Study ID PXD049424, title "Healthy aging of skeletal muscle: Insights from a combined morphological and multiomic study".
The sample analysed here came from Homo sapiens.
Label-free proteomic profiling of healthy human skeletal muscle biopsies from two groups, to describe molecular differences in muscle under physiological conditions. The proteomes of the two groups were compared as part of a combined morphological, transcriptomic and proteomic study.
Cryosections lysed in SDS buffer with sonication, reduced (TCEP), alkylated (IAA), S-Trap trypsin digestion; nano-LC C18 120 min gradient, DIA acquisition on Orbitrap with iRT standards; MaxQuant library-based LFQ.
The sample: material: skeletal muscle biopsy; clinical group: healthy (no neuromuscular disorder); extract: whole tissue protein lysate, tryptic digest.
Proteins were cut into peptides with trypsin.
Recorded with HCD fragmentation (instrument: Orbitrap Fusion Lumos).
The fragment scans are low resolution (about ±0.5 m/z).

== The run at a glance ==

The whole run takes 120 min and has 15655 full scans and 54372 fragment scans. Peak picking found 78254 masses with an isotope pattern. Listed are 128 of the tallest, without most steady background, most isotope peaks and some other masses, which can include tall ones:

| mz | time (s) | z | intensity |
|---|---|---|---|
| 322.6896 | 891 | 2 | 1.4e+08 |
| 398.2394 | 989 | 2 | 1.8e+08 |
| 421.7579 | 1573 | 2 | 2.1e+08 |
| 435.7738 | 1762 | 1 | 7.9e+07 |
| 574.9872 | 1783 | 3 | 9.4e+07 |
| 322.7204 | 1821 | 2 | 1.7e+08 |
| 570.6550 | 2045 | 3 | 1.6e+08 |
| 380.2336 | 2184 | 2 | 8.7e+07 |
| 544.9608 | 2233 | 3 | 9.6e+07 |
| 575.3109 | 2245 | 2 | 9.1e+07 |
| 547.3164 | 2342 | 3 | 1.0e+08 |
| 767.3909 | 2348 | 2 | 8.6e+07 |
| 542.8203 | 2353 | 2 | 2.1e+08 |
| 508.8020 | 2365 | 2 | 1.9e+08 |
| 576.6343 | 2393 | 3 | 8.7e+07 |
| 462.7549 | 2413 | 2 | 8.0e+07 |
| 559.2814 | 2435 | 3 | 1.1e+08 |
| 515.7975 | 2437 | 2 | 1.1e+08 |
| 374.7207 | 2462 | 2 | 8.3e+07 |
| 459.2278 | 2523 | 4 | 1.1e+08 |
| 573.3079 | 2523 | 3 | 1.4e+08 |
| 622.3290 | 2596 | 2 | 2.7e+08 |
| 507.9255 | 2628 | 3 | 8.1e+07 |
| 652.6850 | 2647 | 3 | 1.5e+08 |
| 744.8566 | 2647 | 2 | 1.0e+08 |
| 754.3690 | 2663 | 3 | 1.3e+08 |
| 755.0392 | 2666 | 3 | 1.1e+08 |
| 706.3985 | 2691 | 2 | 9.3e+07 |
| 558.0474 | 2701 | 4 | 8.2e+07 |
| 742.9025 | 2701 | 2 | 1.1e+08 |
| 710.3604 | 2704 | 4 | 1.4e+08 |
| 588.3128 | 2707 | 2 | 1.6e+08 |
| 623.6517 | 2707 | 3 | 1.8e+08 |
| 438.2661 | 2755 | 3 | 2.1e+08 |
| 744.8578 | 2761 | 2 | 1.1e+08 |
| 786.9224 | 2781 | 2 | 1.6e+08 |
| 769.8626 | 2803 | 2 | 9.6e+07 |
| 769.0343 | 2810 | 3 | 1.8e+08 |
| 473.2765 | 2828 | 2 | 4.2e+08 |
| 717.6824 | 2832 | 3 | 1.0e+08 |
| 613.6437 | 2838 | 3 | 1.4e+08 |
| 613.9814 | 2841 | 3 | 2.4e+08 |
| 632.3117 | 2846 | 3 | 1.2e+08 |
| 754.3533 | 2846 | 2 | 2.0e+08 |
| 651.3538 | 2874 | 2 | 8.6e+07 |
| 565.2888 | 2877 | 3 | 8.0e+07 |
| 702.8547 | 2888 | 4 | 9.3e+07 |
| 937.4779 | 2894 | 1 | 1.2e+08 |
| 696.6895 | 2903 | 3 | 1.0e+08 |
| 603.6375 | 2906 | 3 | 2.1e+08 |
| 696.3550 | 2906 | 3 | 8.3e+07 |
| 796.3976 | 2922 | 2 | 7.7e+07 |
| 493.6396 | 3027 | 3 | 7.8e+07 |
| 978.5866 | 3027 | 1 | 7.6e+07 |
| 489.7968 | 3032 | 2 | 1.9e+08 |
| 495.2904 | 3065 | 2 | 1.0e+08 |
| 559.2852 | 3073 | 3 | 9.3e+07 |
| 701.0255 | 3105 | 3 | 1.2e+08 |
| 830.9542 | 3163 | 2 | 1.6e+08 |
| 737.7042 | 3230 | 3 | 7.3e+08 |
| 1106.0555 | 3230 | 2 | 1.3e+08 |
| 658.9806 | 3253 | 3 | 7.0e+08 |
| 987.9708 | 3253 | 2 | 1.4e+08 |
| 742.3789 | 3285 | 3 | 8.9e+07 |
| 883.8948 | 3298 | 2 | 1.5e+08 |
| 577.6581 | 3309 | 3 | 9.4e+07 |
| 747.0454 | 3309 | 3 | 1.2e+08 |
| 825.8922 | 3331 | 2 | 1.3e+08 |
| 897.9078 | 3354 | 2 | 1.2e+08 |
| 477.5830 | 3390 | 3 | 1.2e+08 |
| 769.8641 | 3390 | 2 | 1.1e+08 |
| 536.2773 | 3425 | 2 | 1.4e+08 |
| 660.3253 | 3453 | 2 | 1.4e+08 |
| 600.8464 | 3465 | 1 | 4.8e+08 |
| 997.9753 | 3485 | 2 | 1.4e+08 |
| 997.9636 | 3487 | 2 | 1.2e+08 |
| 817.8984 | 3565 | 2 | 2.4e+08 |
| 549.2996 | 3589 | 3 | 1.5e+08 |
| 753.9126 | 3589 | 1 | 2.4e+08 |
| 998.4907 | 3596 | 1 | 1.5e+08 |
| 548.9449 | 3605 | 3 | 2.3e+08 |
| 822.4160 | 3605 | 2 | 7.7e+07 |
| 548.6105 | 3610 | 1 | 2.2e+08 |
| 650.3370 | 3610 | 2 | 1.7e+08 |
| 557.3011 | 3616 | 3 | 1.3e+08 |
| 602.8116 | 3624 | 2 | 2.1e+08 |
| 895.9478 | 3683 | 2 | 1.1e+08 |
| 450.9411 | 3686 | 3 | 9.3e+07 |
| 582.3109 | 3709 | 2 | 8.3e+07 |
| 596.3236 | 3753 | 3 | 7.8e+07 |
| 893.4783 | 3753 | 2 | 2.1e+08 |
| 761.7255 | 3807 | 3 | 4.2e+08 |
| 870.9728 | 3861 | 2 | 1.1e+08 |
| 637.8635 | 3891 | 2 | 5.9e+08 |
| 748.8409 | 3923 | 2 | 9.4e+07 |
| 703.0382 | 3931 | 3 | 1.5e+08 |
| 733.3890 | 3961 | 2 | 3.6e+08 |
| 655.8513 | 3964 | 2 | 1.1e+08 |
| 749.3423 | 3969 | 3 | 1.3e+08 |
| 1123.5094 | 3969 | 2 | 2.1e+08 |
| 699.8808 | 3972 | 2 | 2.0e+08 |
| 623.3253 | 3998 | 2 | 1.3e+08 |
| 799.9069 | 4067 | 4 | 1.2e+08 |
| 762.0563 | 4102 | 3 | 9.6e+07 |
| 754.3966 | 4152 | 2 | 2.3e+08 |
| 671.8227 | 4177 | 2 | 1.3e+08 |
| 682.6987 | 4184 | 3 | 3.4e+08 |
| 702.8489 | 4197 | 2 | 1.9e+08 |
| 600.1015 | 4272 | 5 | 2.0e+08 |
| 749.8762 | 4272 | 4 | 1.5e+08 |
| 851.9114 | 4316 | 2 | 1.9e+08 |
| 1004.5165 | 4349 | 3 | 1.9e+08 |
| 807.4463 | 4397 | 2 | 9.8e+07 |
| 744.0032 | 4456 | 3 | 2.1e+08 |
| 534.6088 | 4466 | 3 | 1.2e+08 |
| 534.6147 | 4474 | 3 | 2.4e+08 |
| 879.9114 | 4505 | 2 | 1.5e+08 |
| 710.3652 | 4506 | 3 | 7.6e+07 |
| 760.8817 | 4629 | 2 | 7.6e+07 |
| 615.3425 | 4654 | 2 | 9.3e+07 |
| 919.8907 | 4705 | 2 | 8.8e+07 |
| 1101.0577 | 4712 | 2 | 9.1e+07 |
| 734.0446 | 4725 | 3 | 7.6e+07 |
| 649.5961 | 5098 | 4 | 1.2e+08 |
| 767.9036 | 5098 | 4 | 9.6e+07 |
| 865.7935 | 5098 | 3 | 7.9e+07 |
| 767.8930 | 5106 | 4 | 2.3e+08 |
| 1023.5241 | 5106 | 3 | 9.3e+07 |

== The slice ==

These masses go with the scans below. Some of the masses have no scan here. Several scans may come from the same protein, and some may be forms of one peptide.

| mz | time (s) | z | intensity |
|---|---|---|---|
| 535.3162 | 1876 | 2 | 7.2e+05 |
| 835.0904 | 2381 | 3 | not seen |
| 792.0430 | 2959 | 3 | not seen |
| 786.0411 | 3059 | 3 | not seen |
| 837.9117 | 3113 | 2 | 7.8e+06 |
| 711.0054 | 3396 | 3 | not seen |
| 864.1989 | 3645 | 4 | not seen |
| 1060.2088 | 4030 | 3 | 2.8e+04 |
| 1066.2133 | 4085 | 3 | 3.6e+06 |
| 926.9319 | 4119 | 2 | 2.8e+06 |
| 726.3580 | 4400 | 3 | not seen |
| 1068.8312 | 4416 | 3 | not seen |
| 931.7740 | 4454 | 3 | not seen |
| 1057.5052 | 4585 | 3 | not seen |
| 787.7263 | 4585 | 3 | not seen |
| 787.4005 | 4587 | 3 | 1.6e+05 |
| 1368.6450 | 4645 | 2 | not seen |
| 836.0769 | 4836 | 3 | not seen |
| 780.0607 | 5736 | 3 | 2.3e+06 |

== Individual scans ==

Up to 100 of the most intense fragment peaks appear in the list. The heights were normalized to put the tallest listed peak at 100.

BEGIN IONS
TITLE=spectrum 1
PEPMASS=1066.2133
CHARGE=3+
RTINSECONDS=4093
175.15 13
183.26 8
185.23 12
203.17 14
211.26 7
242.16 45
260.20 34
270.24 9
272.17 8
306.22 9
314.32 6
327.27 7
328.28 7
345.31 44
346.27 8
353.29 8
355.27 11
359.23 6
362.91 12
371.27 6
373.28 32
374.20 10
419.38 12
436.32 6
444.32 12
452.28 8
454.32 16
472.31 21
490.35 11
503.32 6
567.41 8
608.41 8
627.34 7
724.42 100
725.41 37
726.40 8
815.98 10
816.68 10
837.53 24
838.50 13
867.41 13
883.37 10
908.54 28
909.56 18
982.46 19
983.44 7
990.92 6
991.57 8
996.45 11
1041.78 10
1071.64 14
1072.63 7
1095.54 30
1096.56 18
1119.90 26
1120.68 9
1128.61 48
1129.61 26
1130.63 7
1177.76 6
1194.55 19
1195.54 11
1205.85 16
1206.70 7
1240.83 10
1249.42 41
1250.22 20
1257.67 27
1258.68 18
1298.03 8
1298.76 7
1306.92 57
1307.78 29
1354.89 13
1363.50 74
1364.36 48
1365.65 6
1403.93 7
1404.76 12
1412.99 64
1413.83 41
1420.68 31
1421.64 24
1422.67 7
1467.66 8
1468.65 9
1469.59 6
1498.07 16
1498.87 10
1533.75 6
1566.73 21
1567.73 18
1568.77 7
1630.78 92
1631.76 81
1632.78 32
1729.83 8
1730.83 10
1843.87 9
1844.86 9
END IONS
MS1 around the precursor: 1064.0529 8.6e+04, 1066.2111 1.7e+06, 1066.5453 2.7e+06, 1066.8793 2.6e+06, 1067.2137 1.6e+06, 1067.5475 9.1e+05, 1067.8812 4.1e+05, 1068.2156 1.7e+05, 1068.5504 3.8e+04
Match: TTGIVLDSGDGVTHNVPIYEGYALPHAIMR
Chance of being right: 0.99
Competing matches: none close
Annotated peaks: 175.15 [y1], 203.17 [b2], 242.16 [b3-H2O], 260.20 [b3], 306.22 [y2], 314.32 [y5²⁺], 355.27 [b4-H2O], 362.91 [y6²⁺], 373.28 [b4], 374.20 [b4 iso1], 419.38 [y3 or y7²⁺], 444.32 [a5], 454.32 [b5-H2O], 472.31 [b5], 490.35 [y4], 567.41 [b6-H2O], 627.34 [y5], 724.42 [y6], 725.41 [y6 iso1], 815.98 [y14²⁺], 837.53 [y7], 838.50 [y7 iso1], 908.54 [y8], 909.56 [y8 iso1], 990.92 [y17²⁺], 1041.78 [y18²⁺], 1071.64 [y9], 1072.63 [y9 iso1], 1119.90 [y20²⁺], 1128.61 [y10], 1129.61 [y10 iso1], 1205.85 [y22²⁺], 1249.42 [y23²⁺], 1257.67 [y11], 1258.68 [y11 iso1], 1306.92 [y24²⁺], 1363.50 [y25²⁺], 1403.93 [y26-H2O²⁺], 1412.99 [y26²⁺], 1420.68 [y12], 1421.64 [y12 iso1], 1467.66 [b15], 1498.07 [y28²⁺], 1533.75 [y13], 1566.73 [b16], 1567.73 [b16 iso1], 1630.78 [y14], 1631.76 [y14 iso1], 1729.83 [y15], 1730.83 [y15 iso1], 1843.87 [y16], 1844.86 [y16 iso1]

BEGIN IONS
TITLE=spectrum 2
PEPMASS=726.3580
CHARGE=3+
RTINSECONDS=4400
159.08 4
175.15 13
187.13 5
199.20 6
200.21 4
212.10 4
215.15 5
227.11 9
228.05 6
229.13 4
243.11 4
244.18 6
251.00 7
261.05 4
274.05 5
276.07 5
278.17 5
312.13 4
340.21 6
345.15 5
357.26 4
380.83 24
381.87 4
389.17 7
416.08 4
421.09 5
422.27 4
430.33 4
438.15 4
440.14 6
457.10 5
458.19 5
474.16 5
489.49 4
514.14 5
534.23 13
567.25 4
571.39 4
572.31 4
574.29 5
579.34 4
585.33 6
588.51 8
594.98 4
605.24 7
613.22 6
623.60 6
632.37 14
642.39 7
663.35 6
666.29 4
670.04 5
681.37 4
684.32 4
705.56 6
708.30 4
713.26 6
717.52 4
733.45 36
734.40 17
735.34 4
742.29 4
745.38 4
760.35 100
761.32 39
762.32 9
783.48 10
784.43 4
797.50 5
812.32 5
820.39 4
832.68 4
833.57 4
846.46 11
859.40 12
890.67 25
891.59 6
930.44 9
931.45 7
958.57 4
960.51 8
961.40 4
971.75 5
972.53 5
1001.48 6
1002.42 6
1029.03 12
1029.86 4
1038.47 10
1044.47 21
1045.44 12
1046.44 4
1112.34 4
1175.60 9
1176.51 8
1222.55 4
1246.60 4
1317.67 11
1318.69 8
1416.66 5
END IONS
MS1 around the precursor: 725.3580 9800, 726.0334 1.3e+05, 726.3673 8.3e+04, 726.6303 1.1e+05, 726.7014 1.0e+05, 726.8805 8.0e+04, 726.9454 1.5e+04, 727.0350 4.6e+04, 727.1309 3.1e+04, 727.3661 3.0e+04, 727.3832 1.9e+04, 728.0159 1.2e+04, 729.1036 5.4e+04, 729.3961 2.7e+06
Match: GDTSMLKPTLMAAVPEIMDR with an M+1 precursor
Chance of being right: 0.80
Competing matches: none close
Annotated peaks: 175.15 [y1], 274.05 [b3], 380.83 [y6²⁺], 421.09 [y3], 474.16 [b5-H2O], 534.23 [y4], 605.24 [b6], 663.35 [y5], 733.45 [b7], 734.40 [b7 iso1], 760.35 [y6], 761.32 [y6 iso1], 859.40 [y7], 930.44 [y8], 1044.47 [b10], 1045.44 [b10 iso1], 1175.60 [b11], 1176.51 [b11 iso1], 1246.60 [b12], 1317.67 [b13], 1318.69 [b13 iso1], 1416.66 [b14]

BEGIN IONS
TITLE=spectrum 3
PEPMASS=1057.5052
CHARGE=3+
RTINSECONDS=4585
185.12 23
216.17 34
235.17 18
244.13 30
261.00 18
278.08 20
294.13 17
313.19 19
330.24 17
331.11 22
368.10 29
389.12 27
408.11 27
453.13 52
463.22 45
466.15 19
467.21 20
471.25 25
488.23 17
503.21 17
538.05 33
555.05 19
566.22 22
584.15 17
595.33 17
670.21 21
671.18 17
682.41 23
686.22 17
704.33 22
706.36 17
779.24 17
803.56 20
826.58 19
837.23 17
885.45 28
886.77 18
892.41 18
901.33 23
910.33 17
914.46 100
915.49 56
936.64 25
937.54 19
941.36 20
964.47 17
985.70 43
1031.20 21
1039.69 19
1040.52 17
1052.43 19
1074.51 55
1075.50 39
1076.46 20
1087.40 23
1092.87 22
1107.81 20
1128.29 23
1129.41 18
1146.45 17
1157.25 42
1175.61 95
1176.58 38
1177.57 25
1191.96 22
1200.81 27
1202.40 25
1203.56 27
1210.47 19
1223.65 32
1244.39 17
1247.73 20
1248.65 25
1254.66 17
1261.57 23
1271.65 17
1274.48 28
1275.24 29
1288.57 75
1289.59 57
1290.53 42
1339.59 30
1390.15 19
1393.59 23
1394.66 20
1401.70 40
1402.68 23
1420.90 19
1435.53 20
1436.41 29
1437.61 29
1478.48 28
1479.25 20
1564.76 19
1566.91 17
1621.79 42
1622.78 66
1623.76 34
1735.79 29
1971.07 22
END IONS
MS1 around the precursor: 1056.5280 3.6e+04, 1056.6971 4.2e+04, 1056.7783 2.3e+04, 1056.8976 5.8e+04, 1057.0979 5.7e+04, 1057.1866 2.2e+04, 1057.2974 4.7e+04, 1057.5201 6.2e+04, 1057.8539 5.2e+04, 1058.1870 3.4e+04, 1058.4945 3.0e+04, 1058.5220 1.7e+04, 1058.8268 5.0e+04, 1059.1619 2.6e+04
Match: SKDYEFMWNPHLGYILTC[Carbamidomethyl]PSN[Deamidated]LGTGLR
Chance of being right: 0.45
Competing matches: SKDYEFMWN[Deamidated]PHLGYILTC[Carbamidomethyl]PSNLGTGLR, probability 0.35
Same sequence; the site is what is uncertain.
Annotated peaks, assuming the first: 216.17 [b2], 313.19 [b3-H2O], 331.11 [b3], 503.21 [y5], 901.33 [b7], 915.49 [y9], 941.36 [b15²⁺], 985.70 [y18²⁺], 1039.69 [b17-H2O²⁺], 1075.50 [y10], 1076.46 [y10 iso1], 1087.40 [b8], 1176.58 [y11], 1177.57 [y11 iso1], 1271.65 [y12-H2O], 1274.48 [y22²⁺], 1289.59 [y12], 1290.53 [y12 iso1], 1339.59 [y23²⁺], 1420.90 [y24²⁺], 1435.53 [b11], 1478.48 [y25²⁺], 1622.78 [y15], 1623.76 [y15 iso1], 1735.79 [y16]

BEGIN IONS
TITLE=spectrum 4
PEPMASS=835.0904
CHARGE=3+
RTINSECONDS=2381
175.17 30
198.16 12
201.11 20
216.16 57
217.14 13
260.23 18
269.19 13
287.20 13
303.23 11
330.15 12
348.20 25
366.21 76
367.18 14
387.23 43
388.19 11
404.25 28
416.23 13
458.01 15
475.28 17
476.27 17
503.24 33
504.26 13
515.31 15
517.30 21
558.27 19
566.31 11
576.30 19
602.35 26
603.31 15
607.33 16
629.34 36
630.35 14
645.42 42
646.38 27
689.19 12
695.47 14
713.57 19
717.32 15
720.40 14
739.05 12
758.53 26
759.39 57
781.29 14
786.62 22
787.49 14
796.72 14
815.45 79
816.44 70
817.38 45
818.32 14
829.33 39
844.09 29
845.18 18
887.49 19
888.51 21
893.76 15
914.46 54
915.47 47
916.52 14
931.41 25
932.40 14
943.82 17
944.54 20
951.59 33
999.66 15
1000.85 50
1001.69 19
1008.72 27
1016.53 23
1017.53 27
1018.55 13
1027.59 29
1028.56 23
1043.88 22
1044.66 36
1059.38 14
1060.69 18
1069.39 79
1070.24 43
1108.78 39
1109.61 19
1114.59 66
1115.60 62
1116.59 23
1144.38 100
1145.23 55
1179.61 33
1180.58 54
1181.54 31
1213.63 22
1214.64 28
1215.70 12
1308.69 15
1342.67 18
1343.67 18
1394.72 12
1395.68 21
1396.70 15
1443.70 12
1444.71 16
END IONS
Match: DLHHVDVDKTEVSLVWNKPDR with an M+1 precursor
Chance of being right: 0.90
Competing matches: TLDRSGDLGDMEPLKGTTPLMQK, probability 0.05
Another sequence also explains some of the peaks.
Annotated peaks, assuming the first: 175.17 [y1], 201.11 [a2], 348.20 [b3-H2O], 366.21 [b3], 367.18 [b3 iso1], 387.23 [y3], 388.19 [y3 iso1], 475.28 [a4], 503.24 [b4], 504.26 [b4 iso1], 515.31 [y4], 602.35 [b5], 607.33 [y10²⁺], 629.34 [y5], 630.35 [y5 iso1], 645.42 [b11²⁺], 717.32 [b6], 786.62 [y13²⁺], 815.45 [y6], 844.09 [y14²⁺], 893.76 [y15²⁺], 914.46 [y7], 931.41 [b8], 932.40 [b8 iso1], 1000.85 [y17²⁺], 1027.59 [y8], 1028.56 [y8 iso1], 1069.39 [y18²⁺], 1114.59 [y9], 1213.63 [y10], 1342.67 [y11], 1343.67 [y11 iso1], 1443.70 [y12]

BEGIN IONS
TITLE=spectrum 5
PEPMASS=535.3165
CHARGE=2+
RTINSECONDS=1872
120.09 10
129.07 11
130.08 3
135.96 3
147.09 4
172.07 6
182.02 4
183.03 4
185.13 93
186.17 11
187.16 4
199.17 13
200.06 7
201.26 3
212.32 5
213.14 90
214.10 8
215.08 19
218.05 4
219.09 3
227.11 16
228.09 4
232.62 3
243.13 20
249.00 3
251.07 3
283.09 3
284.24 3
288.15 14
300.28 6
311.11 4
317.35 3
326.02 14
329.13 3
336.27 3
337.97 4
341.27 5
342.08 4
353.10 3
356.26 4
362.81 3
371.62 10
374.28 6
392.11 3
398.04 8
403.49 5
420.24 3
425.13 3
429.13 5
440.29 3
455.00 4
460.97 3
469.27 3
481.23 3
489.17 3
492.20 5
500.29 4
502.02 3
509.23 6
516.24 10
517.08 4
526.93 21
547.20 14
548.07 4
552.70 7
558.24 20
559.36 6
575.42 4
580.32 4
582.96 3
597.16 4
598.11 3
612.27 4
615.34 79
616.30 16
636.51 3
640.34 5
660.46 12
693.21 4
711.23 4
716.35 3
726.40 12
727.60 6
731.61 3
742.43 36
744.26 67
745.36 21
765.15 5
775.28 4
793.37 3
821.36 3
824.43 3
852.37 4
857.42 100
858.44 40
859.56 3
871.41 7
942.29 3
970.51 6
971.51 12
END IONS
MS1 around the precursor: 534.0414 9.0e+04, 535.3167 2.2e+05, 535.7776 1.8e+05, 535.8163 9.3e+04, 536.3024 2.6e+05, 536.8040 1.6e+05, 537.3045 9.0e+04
Match: VLLEGPSGVAK
Chance of being right: 0.99
Competing matches: none close
Annotated peaks: 129.07 [y1-H2O], 147.09 [y1], 185.13 [a2], 213.14 [b2], 218.05 [y2], 374.28 [y4], 558.24 [y6], 559.36 [y6 iso1], 615.34 [y7], 616.30 [y7 iso1], 726.40 [y8-H2O], 744.26 [y8], 745.36 [y8 iso1], 852.37 [b9], 857.42 [y9], 858.44 [y9 iso1], 970.51 [y10]

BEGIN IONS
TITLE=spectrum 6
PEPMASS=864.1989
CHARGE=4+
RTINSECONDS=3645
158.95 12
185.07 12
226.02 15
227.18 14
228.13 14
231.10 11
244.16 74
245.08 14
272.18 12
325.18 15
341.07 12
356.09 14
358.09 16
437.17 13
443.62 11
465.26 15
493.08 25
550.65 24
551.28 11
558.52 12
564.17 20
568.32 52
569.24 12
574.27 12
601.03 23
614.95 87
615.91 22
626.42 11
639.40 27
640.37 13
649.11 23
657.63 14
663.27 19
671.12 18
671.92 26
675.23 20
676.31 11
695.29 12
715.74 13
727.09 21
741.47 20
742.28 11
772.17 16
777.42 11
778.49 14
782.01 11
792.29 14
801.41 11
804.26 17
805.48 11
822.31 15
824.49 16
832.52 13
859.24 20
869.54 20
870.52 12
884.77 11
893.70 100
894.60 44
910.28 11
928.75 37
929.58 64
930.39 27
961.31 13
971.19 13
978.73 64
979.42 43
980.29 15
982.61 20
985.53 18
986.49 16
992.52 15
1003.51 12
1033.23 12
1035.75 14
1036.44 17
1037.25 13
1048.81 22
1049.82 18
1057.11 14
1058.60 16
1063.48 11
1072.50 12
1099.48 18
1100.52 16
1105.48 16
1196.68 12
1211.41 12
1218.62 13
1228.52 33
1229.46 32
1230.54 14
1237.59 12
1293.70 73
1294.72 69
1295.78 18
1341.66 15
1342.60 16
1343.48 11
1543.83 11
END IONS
Match: IWHHTFYNELR[Deamidated]VAPEEHPTLLTEAPLNPK
Chance of being right: 0.85
Competing matches: none close
Annotated peaks: 158.95 [immonium W], 244.16 [y2], 272.18 [a2], 358.09 [y3], 437.17 [b3], 551.28 [y5-NH3], 568.32 [y5], 569.24 [y5 iso1], 574.27 [b4], 614.95 [b9²⁺], 639.40 [y6], 640.37 [y6 iso1], 675.23 [b5], 676.31 [b5 iso1], 822.31 [b6], 869.54 [y8], 870.52 [y8 iso1], 893.70 [y16²⁺], 928.75 [y17²⁺], 978.73 [y18²⁺], 982.61 [y9], 985.53 [b7], 1003.51 [b16-H2O²⁺], 1057.11 [y19²⁺], 1099.48 [b8], 1196.68 [y11], 1228.52 [b9], 1229.46 [b9 iso1], 1293.70 [y12], 1294.72 [y12 iso1], 1341.66 [b10], 1342.60 [b10 iso1]

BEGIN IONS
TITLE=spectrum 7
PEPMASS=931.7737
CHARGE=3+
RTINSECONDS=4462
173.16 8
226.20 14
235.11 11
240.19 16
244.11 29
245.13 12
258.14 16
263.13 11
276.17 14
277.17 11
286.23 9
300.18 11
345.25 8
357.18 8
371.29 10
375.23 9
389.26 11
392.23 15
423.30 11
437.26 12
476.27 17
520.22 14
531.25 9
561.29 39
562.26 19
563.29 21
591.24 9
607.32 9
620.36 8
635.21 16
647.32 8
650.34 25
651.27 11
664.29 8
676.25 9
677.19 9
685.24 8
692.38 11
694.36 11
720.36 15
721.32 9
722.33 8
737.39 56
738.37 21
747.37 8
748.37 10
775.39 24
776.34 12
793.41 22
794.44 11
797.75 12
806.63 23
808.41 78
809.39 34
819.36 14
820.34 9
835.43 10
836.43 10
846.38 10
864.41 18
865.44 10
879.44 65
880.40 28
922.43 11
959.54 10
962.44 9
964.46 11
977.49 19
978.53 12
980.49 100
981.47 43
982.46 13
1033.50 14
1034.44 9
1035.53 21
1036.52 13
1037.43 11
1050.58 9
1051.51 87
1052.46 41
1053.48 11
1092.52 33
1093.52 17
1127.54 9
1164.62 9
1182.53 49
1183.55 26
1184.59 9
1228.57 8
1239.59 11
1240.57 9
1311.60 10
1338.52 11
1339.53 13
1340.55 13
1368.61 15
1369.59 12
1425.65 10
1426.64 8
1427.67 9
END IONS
Match: EKLC[Carbamidomethyl]YVALDFENEMATAASSSSLEK
Chance of being right: 0.99
Competing matches: none close
Annotated peaks: 258.14 [b2], 276.17 [y2], 371.29 [b3 or y3-H2O], 389.26 [y3], 476.27 [y4], 531.25 [b4], 563.29 [y5], 620.36 [b10²⁺], 647.32 [y13-H2O²⁺], 650.34 [y6], 651.27 [y6 iso1], 685.24 [b11²⁺], 694.36 [b5], 720.36 [y7-NH3], 737.39 [y7], 738.37 [y7 iso1], 775.39 [b6-H2O], 793.41 [b6], 794.44 [b6 iso1], 806.63 [b13²⁺], 808.41 [y8], 809.39 [y8 iso1], 846.38 [b7-H2O], 864.41 [b7], 865.44 [b7 iso1], 879.44 [y9], 880.40 [y9 iso1], 959.54 [b8-H2O], 962.44 [y10-H2O], 977.49 [b8], 978.53 [b8 iso1], 980.49 [y10], 981.47 [y10 iso1], 1033.50 [y11-H2O], 1034.44 [y11-H2O iso1], 1050.58 [y20²⁺], 1051.51 [y11], 1052.46 [y11 iso1], 1092.52 [b9], 1093.52 [b9 iso1], 1182.53 [y12], 1183.55 [y12 iso1], 1239.59 [b10], 1240.57 [b10 iso1], 1311.60 [y13], 1368.61 [b11], 1369.59 [b11 iso1], 1425.65 [y14], 1426.64 [y14 iso1]

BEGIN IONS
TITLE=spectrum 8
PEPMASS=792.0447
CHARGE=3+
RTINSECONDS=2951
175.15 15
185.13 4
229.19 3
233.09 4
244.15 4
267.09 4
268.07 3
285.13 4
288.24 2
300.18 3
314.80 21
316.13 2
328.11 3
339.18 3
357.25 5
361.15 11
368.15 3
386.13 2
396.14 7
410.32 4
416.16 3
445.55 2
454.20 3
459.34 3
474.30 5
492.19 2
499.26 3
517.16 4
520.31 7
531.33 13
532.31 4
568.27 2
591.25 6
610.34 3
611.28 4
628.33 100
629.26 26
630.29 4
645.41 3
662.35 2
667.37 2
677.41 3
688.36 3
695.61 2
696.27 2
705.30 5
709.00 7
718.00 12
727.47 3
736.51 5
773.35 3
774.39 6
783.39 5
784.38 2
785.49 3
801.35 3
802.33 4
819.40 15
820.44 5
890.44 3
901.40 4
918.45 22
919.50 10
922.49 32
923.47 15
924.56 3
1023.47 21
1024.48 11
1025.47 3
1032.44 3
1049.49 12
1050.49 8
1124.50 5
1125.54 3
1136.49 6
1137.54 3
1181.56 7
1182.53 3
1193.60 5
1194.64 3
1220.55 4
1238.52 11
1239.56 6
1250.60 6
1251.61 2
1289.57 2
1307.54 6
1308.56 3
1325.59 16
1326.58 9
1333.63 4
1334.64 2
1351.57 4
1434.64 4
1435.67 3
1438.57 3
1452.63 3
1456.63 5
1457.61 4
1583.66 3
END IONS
Match: KDLYANNVMSGGTTMYPGIADR
Chance of being right: 0.99
Competing matches: none close
Annotated peaks: 175.15 [y1], 244.15 [b2], 314.80 [y6²⁺], 339.18 [b3-H2O], 357.25 [b3], 361.15 [y3], 474.30 [y4], 520.31 [b4], 531.33 [y5], 532.31 [y5 iso1], 610.34 [y6-H2O], 628.33 [y6], 629.26 [y6 iso1], 688.36 [b6-NH3], 705.30 [b6], 718.00 [b14-H2O²⁺], 773.35 [y7-H2O], 774.39 [y7-NH3], 801.35 [b7-H2O], 802.33 [b7-NH3], 819.40 [b7], 820.44 [b7 iso1], 901.40 [b8-NH3], 918.45 [b8], 919.50 [b8 iso1], 922.49 [y8 or b17²⁺], 1023.47 [y9], 1024.48 [y9 iso1], 1032.44 [b9-NH3], 1049.49 [b9], 1050.49 [b9 iso1], 1124.50 [y10], 1125.54 [y10 iso1], 1136.49 [b10], 1137.54 [b10 iso1], 1181.56 [y11], 1182.53 [y11 iso1], 1193.60 [b11], 1194.64 [b11 iso1], 1238.52 [y12], 1239.56 [y12 iso1], 1250.60 [b12], 1251.61 [b12 iso1], 1325.59 [y13], 1326.58 [y13 iso1], 1333.63 [b13-H2O], 1351.57 [b13], 1434.64 [b14-H2O], 1452.63 [b14], 1456.63 [y14], 1457.61 [y14 iso1], 1583.66 [b15]

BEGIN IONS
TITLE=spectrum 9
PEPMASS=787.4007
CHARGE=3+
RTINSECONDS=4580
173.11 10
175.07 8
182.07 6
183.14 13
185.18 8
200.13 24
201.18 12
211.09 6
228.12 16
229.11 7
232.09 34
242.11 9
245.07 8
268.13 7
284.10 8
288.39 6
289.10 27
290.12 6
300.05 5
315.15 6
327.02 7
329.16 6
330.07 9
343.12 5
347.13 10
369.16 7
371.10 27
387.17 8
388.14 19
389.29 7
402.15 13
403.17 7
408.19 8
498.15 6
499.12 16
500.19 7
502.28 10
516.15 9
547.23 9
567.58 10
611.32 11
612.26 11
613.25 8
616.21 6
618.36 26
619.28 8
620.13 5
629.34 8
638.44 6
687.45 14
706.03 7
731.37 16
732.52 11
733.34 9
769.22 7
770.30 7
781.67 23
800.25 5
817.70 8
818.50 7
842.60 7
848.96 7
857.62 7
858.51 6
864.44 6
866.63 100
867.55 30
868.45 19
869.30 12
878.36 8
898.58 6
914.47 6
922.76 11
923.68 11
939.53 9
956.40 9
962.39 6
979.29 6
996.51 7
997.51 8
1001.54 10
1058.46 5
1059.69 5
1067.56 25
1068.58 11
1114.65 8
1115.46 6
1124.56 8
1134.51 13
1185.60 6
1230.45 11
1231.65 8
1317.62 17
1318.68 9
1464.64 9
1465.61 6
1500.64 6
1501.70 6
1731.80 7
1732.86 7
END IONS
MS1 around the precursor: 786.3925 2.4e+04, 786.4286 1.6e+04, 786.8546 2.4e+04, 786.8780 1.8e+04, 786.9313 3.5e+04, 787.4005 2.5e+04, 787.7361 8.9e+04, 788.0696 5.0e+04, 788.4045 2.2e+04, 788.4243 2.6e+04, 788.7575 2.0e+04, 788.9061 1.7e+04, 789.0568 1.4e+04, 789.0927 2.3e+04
Match: QVC[Carbamidomethyl]QLPGLFSYAQHIASIDGR
Chance of being right: 0.99
Competing matches: none close
Annotated peaks: 175.07 [y1], 200.13 [a2], 211.09 [b2-NH3], 228.12 [b2], 232.09 [y2], 329.16 [y3-H2O], 330.07 [y3-NH3], 347.13 [y3], 371.10 [b3-NH3], 388.14 [b3], 389.29 [b3 iso1], 498.15 [b4-H2O], 499.12 [b4-NH3 or y9²⁺], 516.15 [b4], 547.23 [y5], 611.32 [b5-H2O], 618.36 [y6], 619.28 [y6 iso1], 629.34 [b5], 638.44 [b11-H2O²⁺], 731.37 [y7], 781.67 [precursor-H2O³⁺], 866.63 [y16²⁺], 878.36 [b8-H2O], 898.58 [b16-H2O²⁺], 922.76 [y17²⁺], 996.51 [y9], 1067.56 [y10], 1068.58 [y10 iso1], 1230.45 [y11], 1231.65 [y11 iso1], 1317.62 [y12], 1318.68 [y12 iso1], 1464.64 [y13], 1465.61 [y13 iso1], 1731.80 [y16], 1732.86 [y16 iso1]

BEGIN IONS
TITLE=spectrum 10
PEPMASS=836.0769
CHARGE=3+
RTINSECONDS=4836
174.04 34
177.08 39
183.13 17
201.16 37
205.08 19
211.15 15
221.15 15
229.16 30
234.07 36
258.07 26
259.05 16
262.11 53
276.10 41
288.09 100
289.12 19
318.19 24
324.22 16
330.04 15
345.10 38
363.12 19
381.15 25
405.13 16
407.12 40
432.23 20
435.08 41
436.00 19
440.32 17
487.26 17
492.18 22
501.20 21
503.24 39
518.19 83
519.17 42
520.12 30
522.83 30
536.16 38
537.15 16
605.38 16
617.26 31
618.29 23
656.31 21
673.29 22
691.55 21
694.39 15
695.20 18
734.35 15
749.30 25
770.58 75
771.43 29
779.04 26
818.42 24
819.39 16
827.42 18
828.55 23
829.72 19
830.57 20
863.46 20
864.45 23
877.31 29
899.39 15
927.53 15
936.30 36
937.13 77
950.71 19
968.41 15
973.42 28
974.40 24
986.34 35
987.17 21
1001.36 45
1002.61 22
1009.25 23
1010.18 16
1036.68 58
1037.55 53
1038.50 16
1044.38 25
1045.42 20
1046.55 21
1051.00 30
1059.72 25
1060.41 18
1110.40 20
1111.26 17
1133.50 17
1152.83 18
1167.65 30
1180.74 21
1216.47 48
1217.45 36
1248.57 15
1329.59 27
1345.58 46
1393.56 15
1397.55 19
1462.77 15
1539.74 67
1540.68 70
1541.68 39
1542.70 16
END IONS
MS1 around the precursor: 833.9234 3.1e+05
Match: [Acetyl]-MNFTVGFKPLLGDAHSMDNLEK
Chance of being right: 0.99
Competing matches: none close
Annotated peaks: 174.04 [b1], 258.07 [y2-H2O], 276.10 [y2], 288.09 [b2], 407.12 [a3], 435.08 [b3], 487.26 [y8²⁺], 503.24 [y4], 518.19 [b4-H2O], 522.83 [y9²⁺], 536.16 [b4], 537.15 [b4 iso1], 617.26 [b5-H2O], 618.29 [y5], 749.30 [y6], 770.58 [y14²⁺], 927.53 [y17-H2O²⁺], 936.30 [y17²⁺], 973.42 [y8], 986.34 [y18²⁺], 1002.61 [b18²⁺], 1036.68 [y19²⁺], 1044.38 [y9], 1045.42 [y9 iso1], 1046.55 [b9-H2O], 1059.72 [b19²⁺], 1180.74 [b21²⁺], 1216.47 [y11], 1217.45 [y11 iso1], 1329.59 [y12], 1462.77 [b13], 1539.74 [y14], 1540.68 [y14 iso1]

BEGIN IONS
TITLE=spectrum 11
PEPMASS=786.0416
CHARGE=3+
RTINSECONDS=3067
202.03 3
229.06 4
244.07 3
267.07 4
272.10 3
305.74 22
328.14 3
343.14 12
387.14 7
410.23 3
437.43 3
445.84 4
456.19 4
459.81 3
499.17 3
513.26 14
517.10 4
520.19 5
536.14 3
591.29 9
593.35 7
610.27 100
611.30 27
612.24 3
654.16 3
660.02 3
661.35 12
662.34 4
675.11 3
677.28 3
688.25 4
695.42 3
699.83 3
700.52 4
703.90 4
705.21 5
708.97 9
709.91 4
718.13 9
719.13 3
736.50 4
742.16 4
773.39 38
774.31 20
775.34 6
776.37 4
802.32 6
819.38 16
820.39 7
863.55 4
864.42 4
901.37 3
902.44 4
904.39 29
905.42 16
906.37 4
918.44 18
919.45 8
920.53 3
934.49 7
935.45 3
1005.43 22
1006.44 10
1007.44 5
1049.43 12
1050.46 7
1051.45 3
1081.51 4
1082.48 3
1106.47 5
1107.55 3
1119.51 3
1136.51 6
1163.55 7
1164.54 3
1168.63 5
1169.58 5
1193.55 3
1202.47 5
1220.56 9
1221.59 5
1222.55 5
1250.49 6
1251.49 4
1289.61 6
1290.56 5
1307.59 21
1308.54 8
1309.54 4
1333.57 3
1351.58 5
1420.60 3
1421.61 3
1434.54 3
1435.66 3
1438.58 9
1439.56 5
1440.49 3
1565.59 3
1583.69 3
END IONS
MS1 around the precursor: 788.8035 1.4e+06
Relative to scan 8, this peptide measures about 18.01 Da lighter. The peaks in common include that scan's b7, b8, b9, b10, b11, b12, b13 and b15. Shifted by that mass, divided by the ion's charge: scan 8's y3 to 343.14, y4 to 456.19, y5 to 513.26, y6 to 610.27, y6²⁺ to 305.74.
Match: KDLYANNVMSGGTTMYPGIAD[Dehydrated]R
Chance of being right: 0.85
Competing matches: none close
Annotated peaks: 244.07 [b2], 272.10 [y2], 305.74 [y6²⁺], 343.14 [y3], 456.19 [y4], 513.26 [y5], 520.19 [b4], 591.29 [b5], 610.27 [y6], 611.30 [y6 iso1], 718.13 [b14-H2O²⁺ or b14-NH3²⁺], 773.39 [y7], 774.31 [y7 iso1], 802.32 [b7-NH3], 819.38 [b7], 820.39 [b7 iso1], 901.37 [b8-NH3], 904.39 [y8], 905.42 [y8 iso1], 918.44 [b8], 919.45 [b8 iso1], 1005.43 [y9], 1006.44 [y9 iso1], 1049.43 [b9], 1050.46 [b9 iso1], 1106.47 [y10], 1107.55 [y10 iso1], 1119.51 [b10-NH3], 1136.51 [b10], 1163.55 [y11], 1164.54 [y11 iso1], 1193.55 [b11], 1220.56 [y12], 1221.59 [y12 iso1], 1250.49 [b12], 1251.49 [b12 iso1], 1289.61 [y13-H2O], 1307.59 [y13], 1308.54 [y13 iso1], 1333.57 [b13-H2O], 1351.58 [b13], 1435.66 [b14-NH3], 1438.58 [y14], 1439.56 [y14 iso1], 1583.69 [b15]

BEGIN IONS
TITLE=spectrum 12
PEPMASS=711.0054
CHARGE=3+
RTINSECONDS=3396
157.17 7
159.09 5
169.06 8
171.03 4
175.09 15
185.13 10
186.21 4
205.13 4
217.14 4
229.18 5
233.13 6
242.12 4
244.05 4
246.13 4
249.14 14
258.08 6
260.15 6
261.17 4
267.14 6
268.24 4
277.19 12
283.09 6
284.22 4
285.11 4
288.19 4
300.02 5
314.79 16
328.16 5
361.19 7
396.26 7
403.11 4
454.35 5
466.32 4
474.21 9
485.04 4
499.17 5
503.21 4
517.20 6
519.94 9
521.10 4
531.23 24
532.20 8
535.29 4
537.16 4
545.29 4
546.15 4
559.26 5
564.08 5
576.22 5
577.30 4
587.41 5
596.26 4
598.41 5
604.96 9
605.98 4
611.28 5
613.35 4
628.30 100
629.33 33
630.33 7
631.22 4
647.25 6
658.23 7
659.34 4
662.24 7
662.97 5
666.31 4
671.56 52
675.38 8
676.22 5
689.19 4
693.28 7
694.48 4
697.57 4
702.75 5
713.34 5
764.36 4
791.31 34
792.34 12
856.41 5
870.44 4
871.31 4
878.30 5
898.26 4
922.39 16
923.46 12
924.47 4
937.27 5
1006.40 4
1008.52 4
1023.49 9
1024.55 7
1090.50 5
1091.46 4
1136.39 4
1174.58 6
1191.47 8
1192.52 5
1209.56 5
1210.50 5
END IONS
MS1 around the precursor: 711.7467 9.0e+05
Against scan 8, this peptide measures about 243.12 Da lighter. Shared peaks include scan 8's y1, y3, y4, y5, y6, y6²⁺ and y9. Shifted by that mass: scan 8's b4 to 277.19 (b2 here), b7 to 576.22 (b5 here), b8 to 675.38 (b6 here), b14 to 1209.56 (b12 here).
Match: LYANNVMSGGTTMYPGIADR
Chance of being right: 0.99
Competing matches: none close
Annotated peaks: 175.09 [y1], 249.14 [a2], 277.19 [b2], 314.79 [y6²⁺], 361.19 [y3], 474.21 [y4], 531.23 [y5], 532.20 [y5 iso1], 559.26 [b5-NH3], 576.22 [b5], 604.96 [b12²⁺], 628.30 [y6], 629.33 [y6 iso1], 675.38 [b6], 791.31 [y7], 792.34 [y7 iso1], 922.39 [y8], 1006.40 [y9-NH3], 1023.49 [y9], 1024.55 [y9 iso1], 1090.50 [b11-H2O], 1209.56 [b12]

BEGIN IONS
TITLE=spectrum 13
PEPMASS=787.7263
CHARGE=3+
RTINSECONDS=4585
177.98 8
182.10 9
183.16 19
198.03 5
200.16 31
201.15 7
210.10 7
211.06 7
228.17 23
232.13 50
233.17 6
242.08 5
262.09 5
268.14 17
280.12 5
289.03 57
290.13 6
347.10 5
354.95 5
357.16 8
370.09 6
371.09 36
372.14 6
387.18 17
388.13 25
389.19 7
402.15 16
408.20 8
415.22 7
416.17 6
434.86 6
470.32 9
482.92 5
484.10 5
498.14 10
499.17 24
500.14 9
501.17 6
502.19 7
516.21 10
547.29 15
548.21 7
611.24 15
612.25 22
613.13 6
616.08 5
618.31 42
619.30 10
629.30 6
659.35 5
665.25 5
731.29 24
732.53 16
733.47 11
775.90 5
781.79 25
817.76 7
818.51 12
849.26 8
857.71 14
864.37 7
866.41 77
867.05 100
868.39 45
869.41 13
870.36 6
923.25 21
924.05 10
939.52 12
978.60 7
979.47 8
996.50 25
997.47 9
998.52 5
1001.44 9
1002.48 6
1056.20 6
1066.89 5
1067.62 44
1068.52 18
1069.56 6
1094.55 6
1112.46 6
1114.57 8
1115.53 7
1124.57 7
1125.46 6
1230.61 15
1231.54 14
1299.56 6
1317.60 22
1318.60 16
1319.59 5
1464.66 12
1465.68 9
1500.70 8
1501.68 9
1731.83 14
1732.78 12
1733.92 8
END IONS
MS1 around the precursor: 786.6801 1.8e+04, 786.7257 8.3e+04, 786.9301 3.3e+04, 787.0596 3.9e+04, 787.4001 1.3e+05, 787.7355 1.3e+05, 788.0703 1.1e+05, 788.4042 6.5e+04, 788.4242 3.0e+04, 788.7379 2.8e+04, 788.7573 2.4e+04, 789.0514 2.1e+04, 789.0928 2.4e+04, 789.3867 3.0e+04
Match: QVC[Carbamidomethyl]QLPGLFSYAQHIASIDGR with an M+1 precursor
Chance of being right: 0.45
Competing matches: QVC[Carbamidomethyl]QLPGLFSYAQ[Deamidated]HIASIDGR, probability 0.30
Deamidation and a 13C precursor both add about 1 Da.
Annotated peaks, assuming the first: 200.16 [a2], 210.10 [b2-H2O], 228.17 [b2], 232.13 [y2], 347.10 [y3], 370.09 [b3-H2O], 371.09 [b3-NH3], 372.14 [b3-NH3 iso1], 388.13 [b3], 389.19 [b3 iso1], 434.86 [y8²⁺], 498.14 [b4-H2O], 499.17 [b4-NH3], 500.14 [b4-NH3 iso1], 516.21 [b4], 547.29 [y5], 548.21 [y5 iso1], 611.24 [b5-H2O], 612.25 [b5-NH3], 613.13 [b5-NH3 iso1], 618.31 [y6], 619.30 [y6 iso1], 629.30 [b5], 659.35 [y12²⁺], 731.29 [y7], 866.41 [y16²⁺], 868.39 [y8], 869.41 [y8 iso1], 923.25 [y17²⁺], 979.47 [y9-NH3], 996.50 [y9], 997.47 [y9 iso1], 1067.62 [y10], 1068.52 [y10 iso1], 1112.46 [b10-H2O], 1230.61 [y11], 1231.54 [y11 iso1], 1317.60 [y12], 1318.60 [y12 iso1], 1464.66 [y13], 1465.68 [y13 iso1], 1731.83 [y16], 1732.78 [y16 iso1]

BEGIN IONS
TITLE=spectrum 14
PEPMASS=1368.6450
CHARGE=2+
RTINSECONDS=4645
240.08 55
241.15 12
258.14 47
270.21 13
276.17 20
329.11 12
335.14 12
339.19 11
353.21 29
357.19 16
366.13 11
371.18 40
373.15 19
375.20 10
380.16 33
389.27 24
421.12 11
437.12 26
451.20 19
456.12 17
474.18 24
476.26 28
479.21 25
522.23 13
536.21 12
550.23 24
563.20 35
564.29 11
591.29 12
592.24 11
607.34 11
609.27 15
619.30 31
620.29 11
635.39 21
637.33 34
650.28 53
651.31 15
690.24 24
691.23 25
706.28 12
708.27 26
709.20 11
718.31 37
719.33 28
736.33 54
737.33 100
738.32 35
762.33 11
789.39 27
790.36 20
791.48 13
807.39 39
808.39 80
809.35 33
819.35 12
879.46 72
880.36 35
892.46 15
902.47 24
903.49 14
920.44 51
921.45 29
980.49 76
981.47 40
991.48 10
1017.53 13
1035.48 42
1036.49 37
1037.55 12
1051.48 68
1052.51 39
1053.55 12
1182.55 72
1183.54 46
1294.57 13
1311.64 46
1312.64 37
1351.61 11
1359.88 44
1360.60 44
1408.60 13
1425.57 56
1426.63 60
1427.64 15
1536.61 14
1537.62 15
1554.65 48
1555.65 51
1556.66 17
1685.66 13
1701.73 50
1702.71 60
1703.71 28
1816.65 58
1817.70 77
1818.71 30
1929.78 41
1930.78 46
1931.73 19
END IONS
Compared with scan 7, the neutral mass is about 57.02 Da lighter. The peaks in common include scan 7's y5, y6, y7, y8, y9, y10, y11 and y14. Moved by the same mass: that scan's b4 to 474.18, b5 to 637.33, b6 to 736.33, b7 to 807.39, b8 to 920.44.
Match: EKLCYVALDFENEMATAASSSSLEK
Chance of being right: 0.99
Competing matches: none close
Annotated peaks: 240.08 [b2-H2O], 258.14 [b2], 276.17 [y2], 353.21 [b3-H2O], 371.18 [b3], 389.27 [y3], 456.12 [b4-H2O], 474.18 [b4], 476.26 [y4], 563.20 [y5], 564.29 [y5 iso1], 609.27 [a5], 619.30 [b5-H2O], 637.33 [b5], 650.28 [y6], 651.31 [y6 iso1], 708.27 [a6], 718.31 [b6-H2O], 736.33 [b6], 737.33 [y7], 738.32 [y7 iso1], 789.39 [b7-H2O], 807.39 [b7], 808.39 [y8], 809.35 [y8 iso1], 879.46 [y9], 880.36 [y9 iso1], 892.46 [a8], 902.47 [b8-H2O], 920.44 [b8], 921.45 [b8 iso1], 980.49 [y10], 981.47 [y10 iso1], 1017.53 [b9-H2O], 1035.48 [b9], 1051.48 [y11], 1052.51 [y11 iso1], 1182.55 [y12 or b10], 1294.57 [b11-NH3 or y13-NH3], 1311.64 [b11 or y13], 1359.88 [precursor-H2O²⁺], 1360.60 [precursor-NH3²⁺], 1408.60 [b12-NH3 or y14-NH3], 1425.57 [y14], 1426.63 [y14 iso1], 1536.61 [y15-H2O or b13-H2O], 1537.62 [b13-NH3 or y15-NH3], 1554.65 [y15], 1555.65 [y15 iso1], 1685.66 [b14], 1701.73 [y16], 1702.71 [y16 iso1], 1816.65 [y17], 1817.70 [y17 iso1], 1929.78 [y18], 1930.78 [y18 iso1]

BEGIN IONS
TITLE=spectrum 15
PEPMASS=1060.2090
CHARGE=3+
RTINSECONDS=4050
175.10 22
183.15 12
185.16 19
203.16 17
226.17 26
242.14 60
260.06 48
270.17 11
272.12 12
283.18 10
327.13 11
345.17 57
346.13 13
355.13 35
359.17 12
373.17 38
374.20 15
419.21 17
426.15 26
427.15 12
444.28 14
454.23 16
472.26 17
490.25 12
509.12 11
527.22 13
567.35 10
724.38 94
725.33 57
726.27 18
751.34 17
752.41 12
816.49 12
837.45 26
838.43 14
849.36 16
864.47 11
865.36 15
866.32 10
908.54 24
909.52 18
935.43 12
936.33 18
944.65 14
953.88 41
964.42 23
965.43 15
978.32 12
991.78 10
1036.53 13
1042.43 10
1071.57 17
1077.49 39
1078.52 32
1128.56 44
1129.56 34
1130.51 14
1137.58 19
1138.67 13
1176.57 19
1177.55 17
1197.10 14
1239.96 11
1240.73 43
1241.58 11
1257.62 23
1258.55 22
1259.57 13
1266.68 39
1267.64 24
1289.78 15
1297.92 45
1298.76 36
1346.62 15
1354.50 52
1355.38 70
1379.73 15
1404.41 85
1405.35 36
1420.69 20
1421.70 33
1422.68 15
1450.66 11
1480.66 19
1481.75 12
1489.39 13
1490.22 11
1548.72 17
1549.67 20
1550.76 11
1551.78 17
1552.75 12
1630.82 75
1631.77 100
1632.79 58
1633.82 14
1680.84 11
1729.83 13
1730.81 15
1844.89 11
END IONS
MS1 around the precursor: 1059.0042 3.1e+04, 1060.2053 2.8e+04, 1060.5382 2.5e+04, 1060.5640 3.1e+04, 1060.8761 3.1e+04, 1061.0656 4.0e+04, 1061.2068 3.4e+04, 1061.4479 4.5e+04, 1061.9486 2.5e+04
Match: TTGIVLD[Dehydrated]SGDGVTHNVPIYEGYALPHAIMR
Chance of being right: 0.40
Competing matches: TTGIVLDS[Dehydrated]GDGVTHNVPIYEGYALPHAIMR, probability 0.25; TTGIVLDSGD[Dehydrated]GVTHNVPIYEGYALPHAIMR, probability 0.15; TTGIVLDSGDGVT[Dehydrated]HNVPIYEGYALPHAIMR, probability 0.10
Same sequence; the site is what is uncertain.
Annotated peaks, assuming the first: 175.10 [y1], 185.16 [b2-H2O], 203.16 [b2], 260.06 [b3], 345.17 [a4], 355.13 [b4-H2O], 373.17 [b4], 419.21 [y3], 444.28 [a5], 454.23 [b5-H2O], 472.26 [b5], 490.25 [y4], 567.35 [b6-H2O], 724.38 [y6], 751.34 [b8-H2O], 837.45 [y7], 838.43 [y7 iso1], 865.36 [y15²⁺ or y24³⁺], 908.54 [y8], 936.33 [y26³⁺], 1071.57 [y9], 1128.56 [y10], 1129.56 [y10 iso1], 1257.62 [y11], 1258.55 [y11 iso1], 1297.92 [y24²⁺], 1354.50 [y25²⁺], 1420.69 [y12], 1548.72 [b16], 1549.67 [b16 iso1], 1630.82 [y14], 1729.83 [y15]

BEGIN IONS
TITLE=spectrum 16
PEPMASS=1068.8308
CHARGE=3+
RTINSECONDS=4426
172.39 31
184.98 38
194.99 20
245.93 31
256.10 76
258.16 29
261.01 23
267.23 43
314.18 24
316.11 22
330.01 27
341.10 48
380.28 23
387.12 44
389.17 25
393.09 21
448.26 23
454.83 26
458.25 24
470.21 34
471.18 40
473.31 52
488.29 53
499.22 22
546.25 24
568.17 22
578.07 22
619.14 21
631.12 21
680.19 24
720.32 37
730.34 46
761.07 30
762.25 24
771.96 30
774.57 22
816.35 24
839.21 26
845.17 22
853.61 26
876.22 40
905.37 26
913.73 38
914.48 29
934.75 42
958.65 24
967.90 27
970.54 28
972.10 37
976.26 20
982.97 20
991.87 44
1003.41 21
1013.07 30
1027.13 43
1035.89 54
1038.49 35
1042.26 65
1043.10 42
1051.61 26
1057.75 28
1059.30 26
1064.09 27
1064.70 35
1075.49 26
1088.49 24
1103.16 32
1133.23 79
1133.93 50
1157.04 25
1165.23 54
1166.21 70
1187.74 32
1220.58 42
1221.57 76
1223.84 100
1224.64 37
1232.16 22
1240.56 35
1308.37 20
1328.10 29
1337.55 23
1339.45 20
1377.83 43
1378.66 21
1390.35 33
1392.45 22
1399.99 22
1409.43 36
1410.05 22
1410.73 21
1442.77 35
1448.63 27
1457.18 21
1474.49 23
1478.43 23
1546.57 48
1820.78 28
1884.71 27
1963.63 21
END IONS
Match: no peptide assigned

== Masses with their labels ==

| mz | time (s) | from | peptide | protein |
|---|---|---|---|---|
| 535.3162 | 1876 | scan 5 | VLLEGPSGVAK | ASPH |
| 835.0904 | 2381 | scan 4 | DLHHVDVDKTEVSLVWNKPDR with an M+1 precursor | TTN |
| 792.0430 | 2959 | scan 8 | KDLYANNVMSGGTTMYPGIADR | ACTA1 |
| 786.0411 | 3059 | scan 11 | KDLYANNVMSGGTTMYPGIAD[Dehydrated]R | ACTA1 |
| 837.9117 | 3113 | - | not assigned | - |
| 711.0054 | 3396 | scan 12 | LYANNVMSGGTTMYPGIADR | ACTA1 |
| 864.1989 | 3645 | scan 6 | IWHHTFYNELR[Deamidated]VAPEEHPTLLTEAPLNPK | ACTA1 (or a close relative) |
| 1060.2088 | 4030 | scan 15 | TTGIVLD[Dehydrated]SGDGVTHNVPIYEGYALPHAIMR (site uncertain) | ACTA1 (or a close relative) |
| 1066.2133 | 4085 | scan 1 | TTGIVLDSGDGVTHNVPIYEGYALPHAIMR | ACTA1 (or a close relative) |
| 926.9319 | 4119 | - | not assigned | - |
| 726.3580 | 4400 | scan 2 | GDTSMLKPTLMAAVPEIMDR with an M+1 precursor (uncertain) | ACSL3, if the peptide is right |
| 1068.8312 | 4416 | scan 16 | not assigned | - |
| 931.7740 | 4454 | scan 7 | EKLC[Carbamidomethyl]YVALDFENEMATAASSSSLEK | ACTA1 (or a close relative) |
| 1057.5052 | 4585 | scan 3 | SKDYEFMWNPHLGYILTC[Carbamidomethyl]PSN[Deamidated]LGTGLR (only a guess) | CKB, if the peptide is right |
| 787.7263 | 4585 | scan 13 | QVC[Carbamidomethyl]QLPGLFSYAQHIASIDGR with an M+1 precursor (only a guess) | MTCH2, if the peptide is right |
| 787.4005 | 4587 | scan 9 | QVC[Carbamidomethyl]QLPGLFSYAQHIASIDGR | MTCH2 |
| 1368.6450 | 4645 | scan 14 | EKLCYVALDFENEMATAASSSSLEK | ACTA1 (or a close relative) |
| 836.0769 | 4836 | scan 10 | [Acetyl]-MNFTVGFKPLLGDAHSMDNLEK | TRIM54 |
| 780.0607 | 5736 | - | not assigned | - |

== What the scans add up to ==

- Scans 1, 6, 7, 8, 11, 12, 14 and 15: 5 peptides of Actin, alpha skeletal muscle (ACTA1, P68133). These scans cover residues 87-115, 150-179, 216-240 and 293-314 of its 377 residues. 3 of the peptides could also come from a close relative.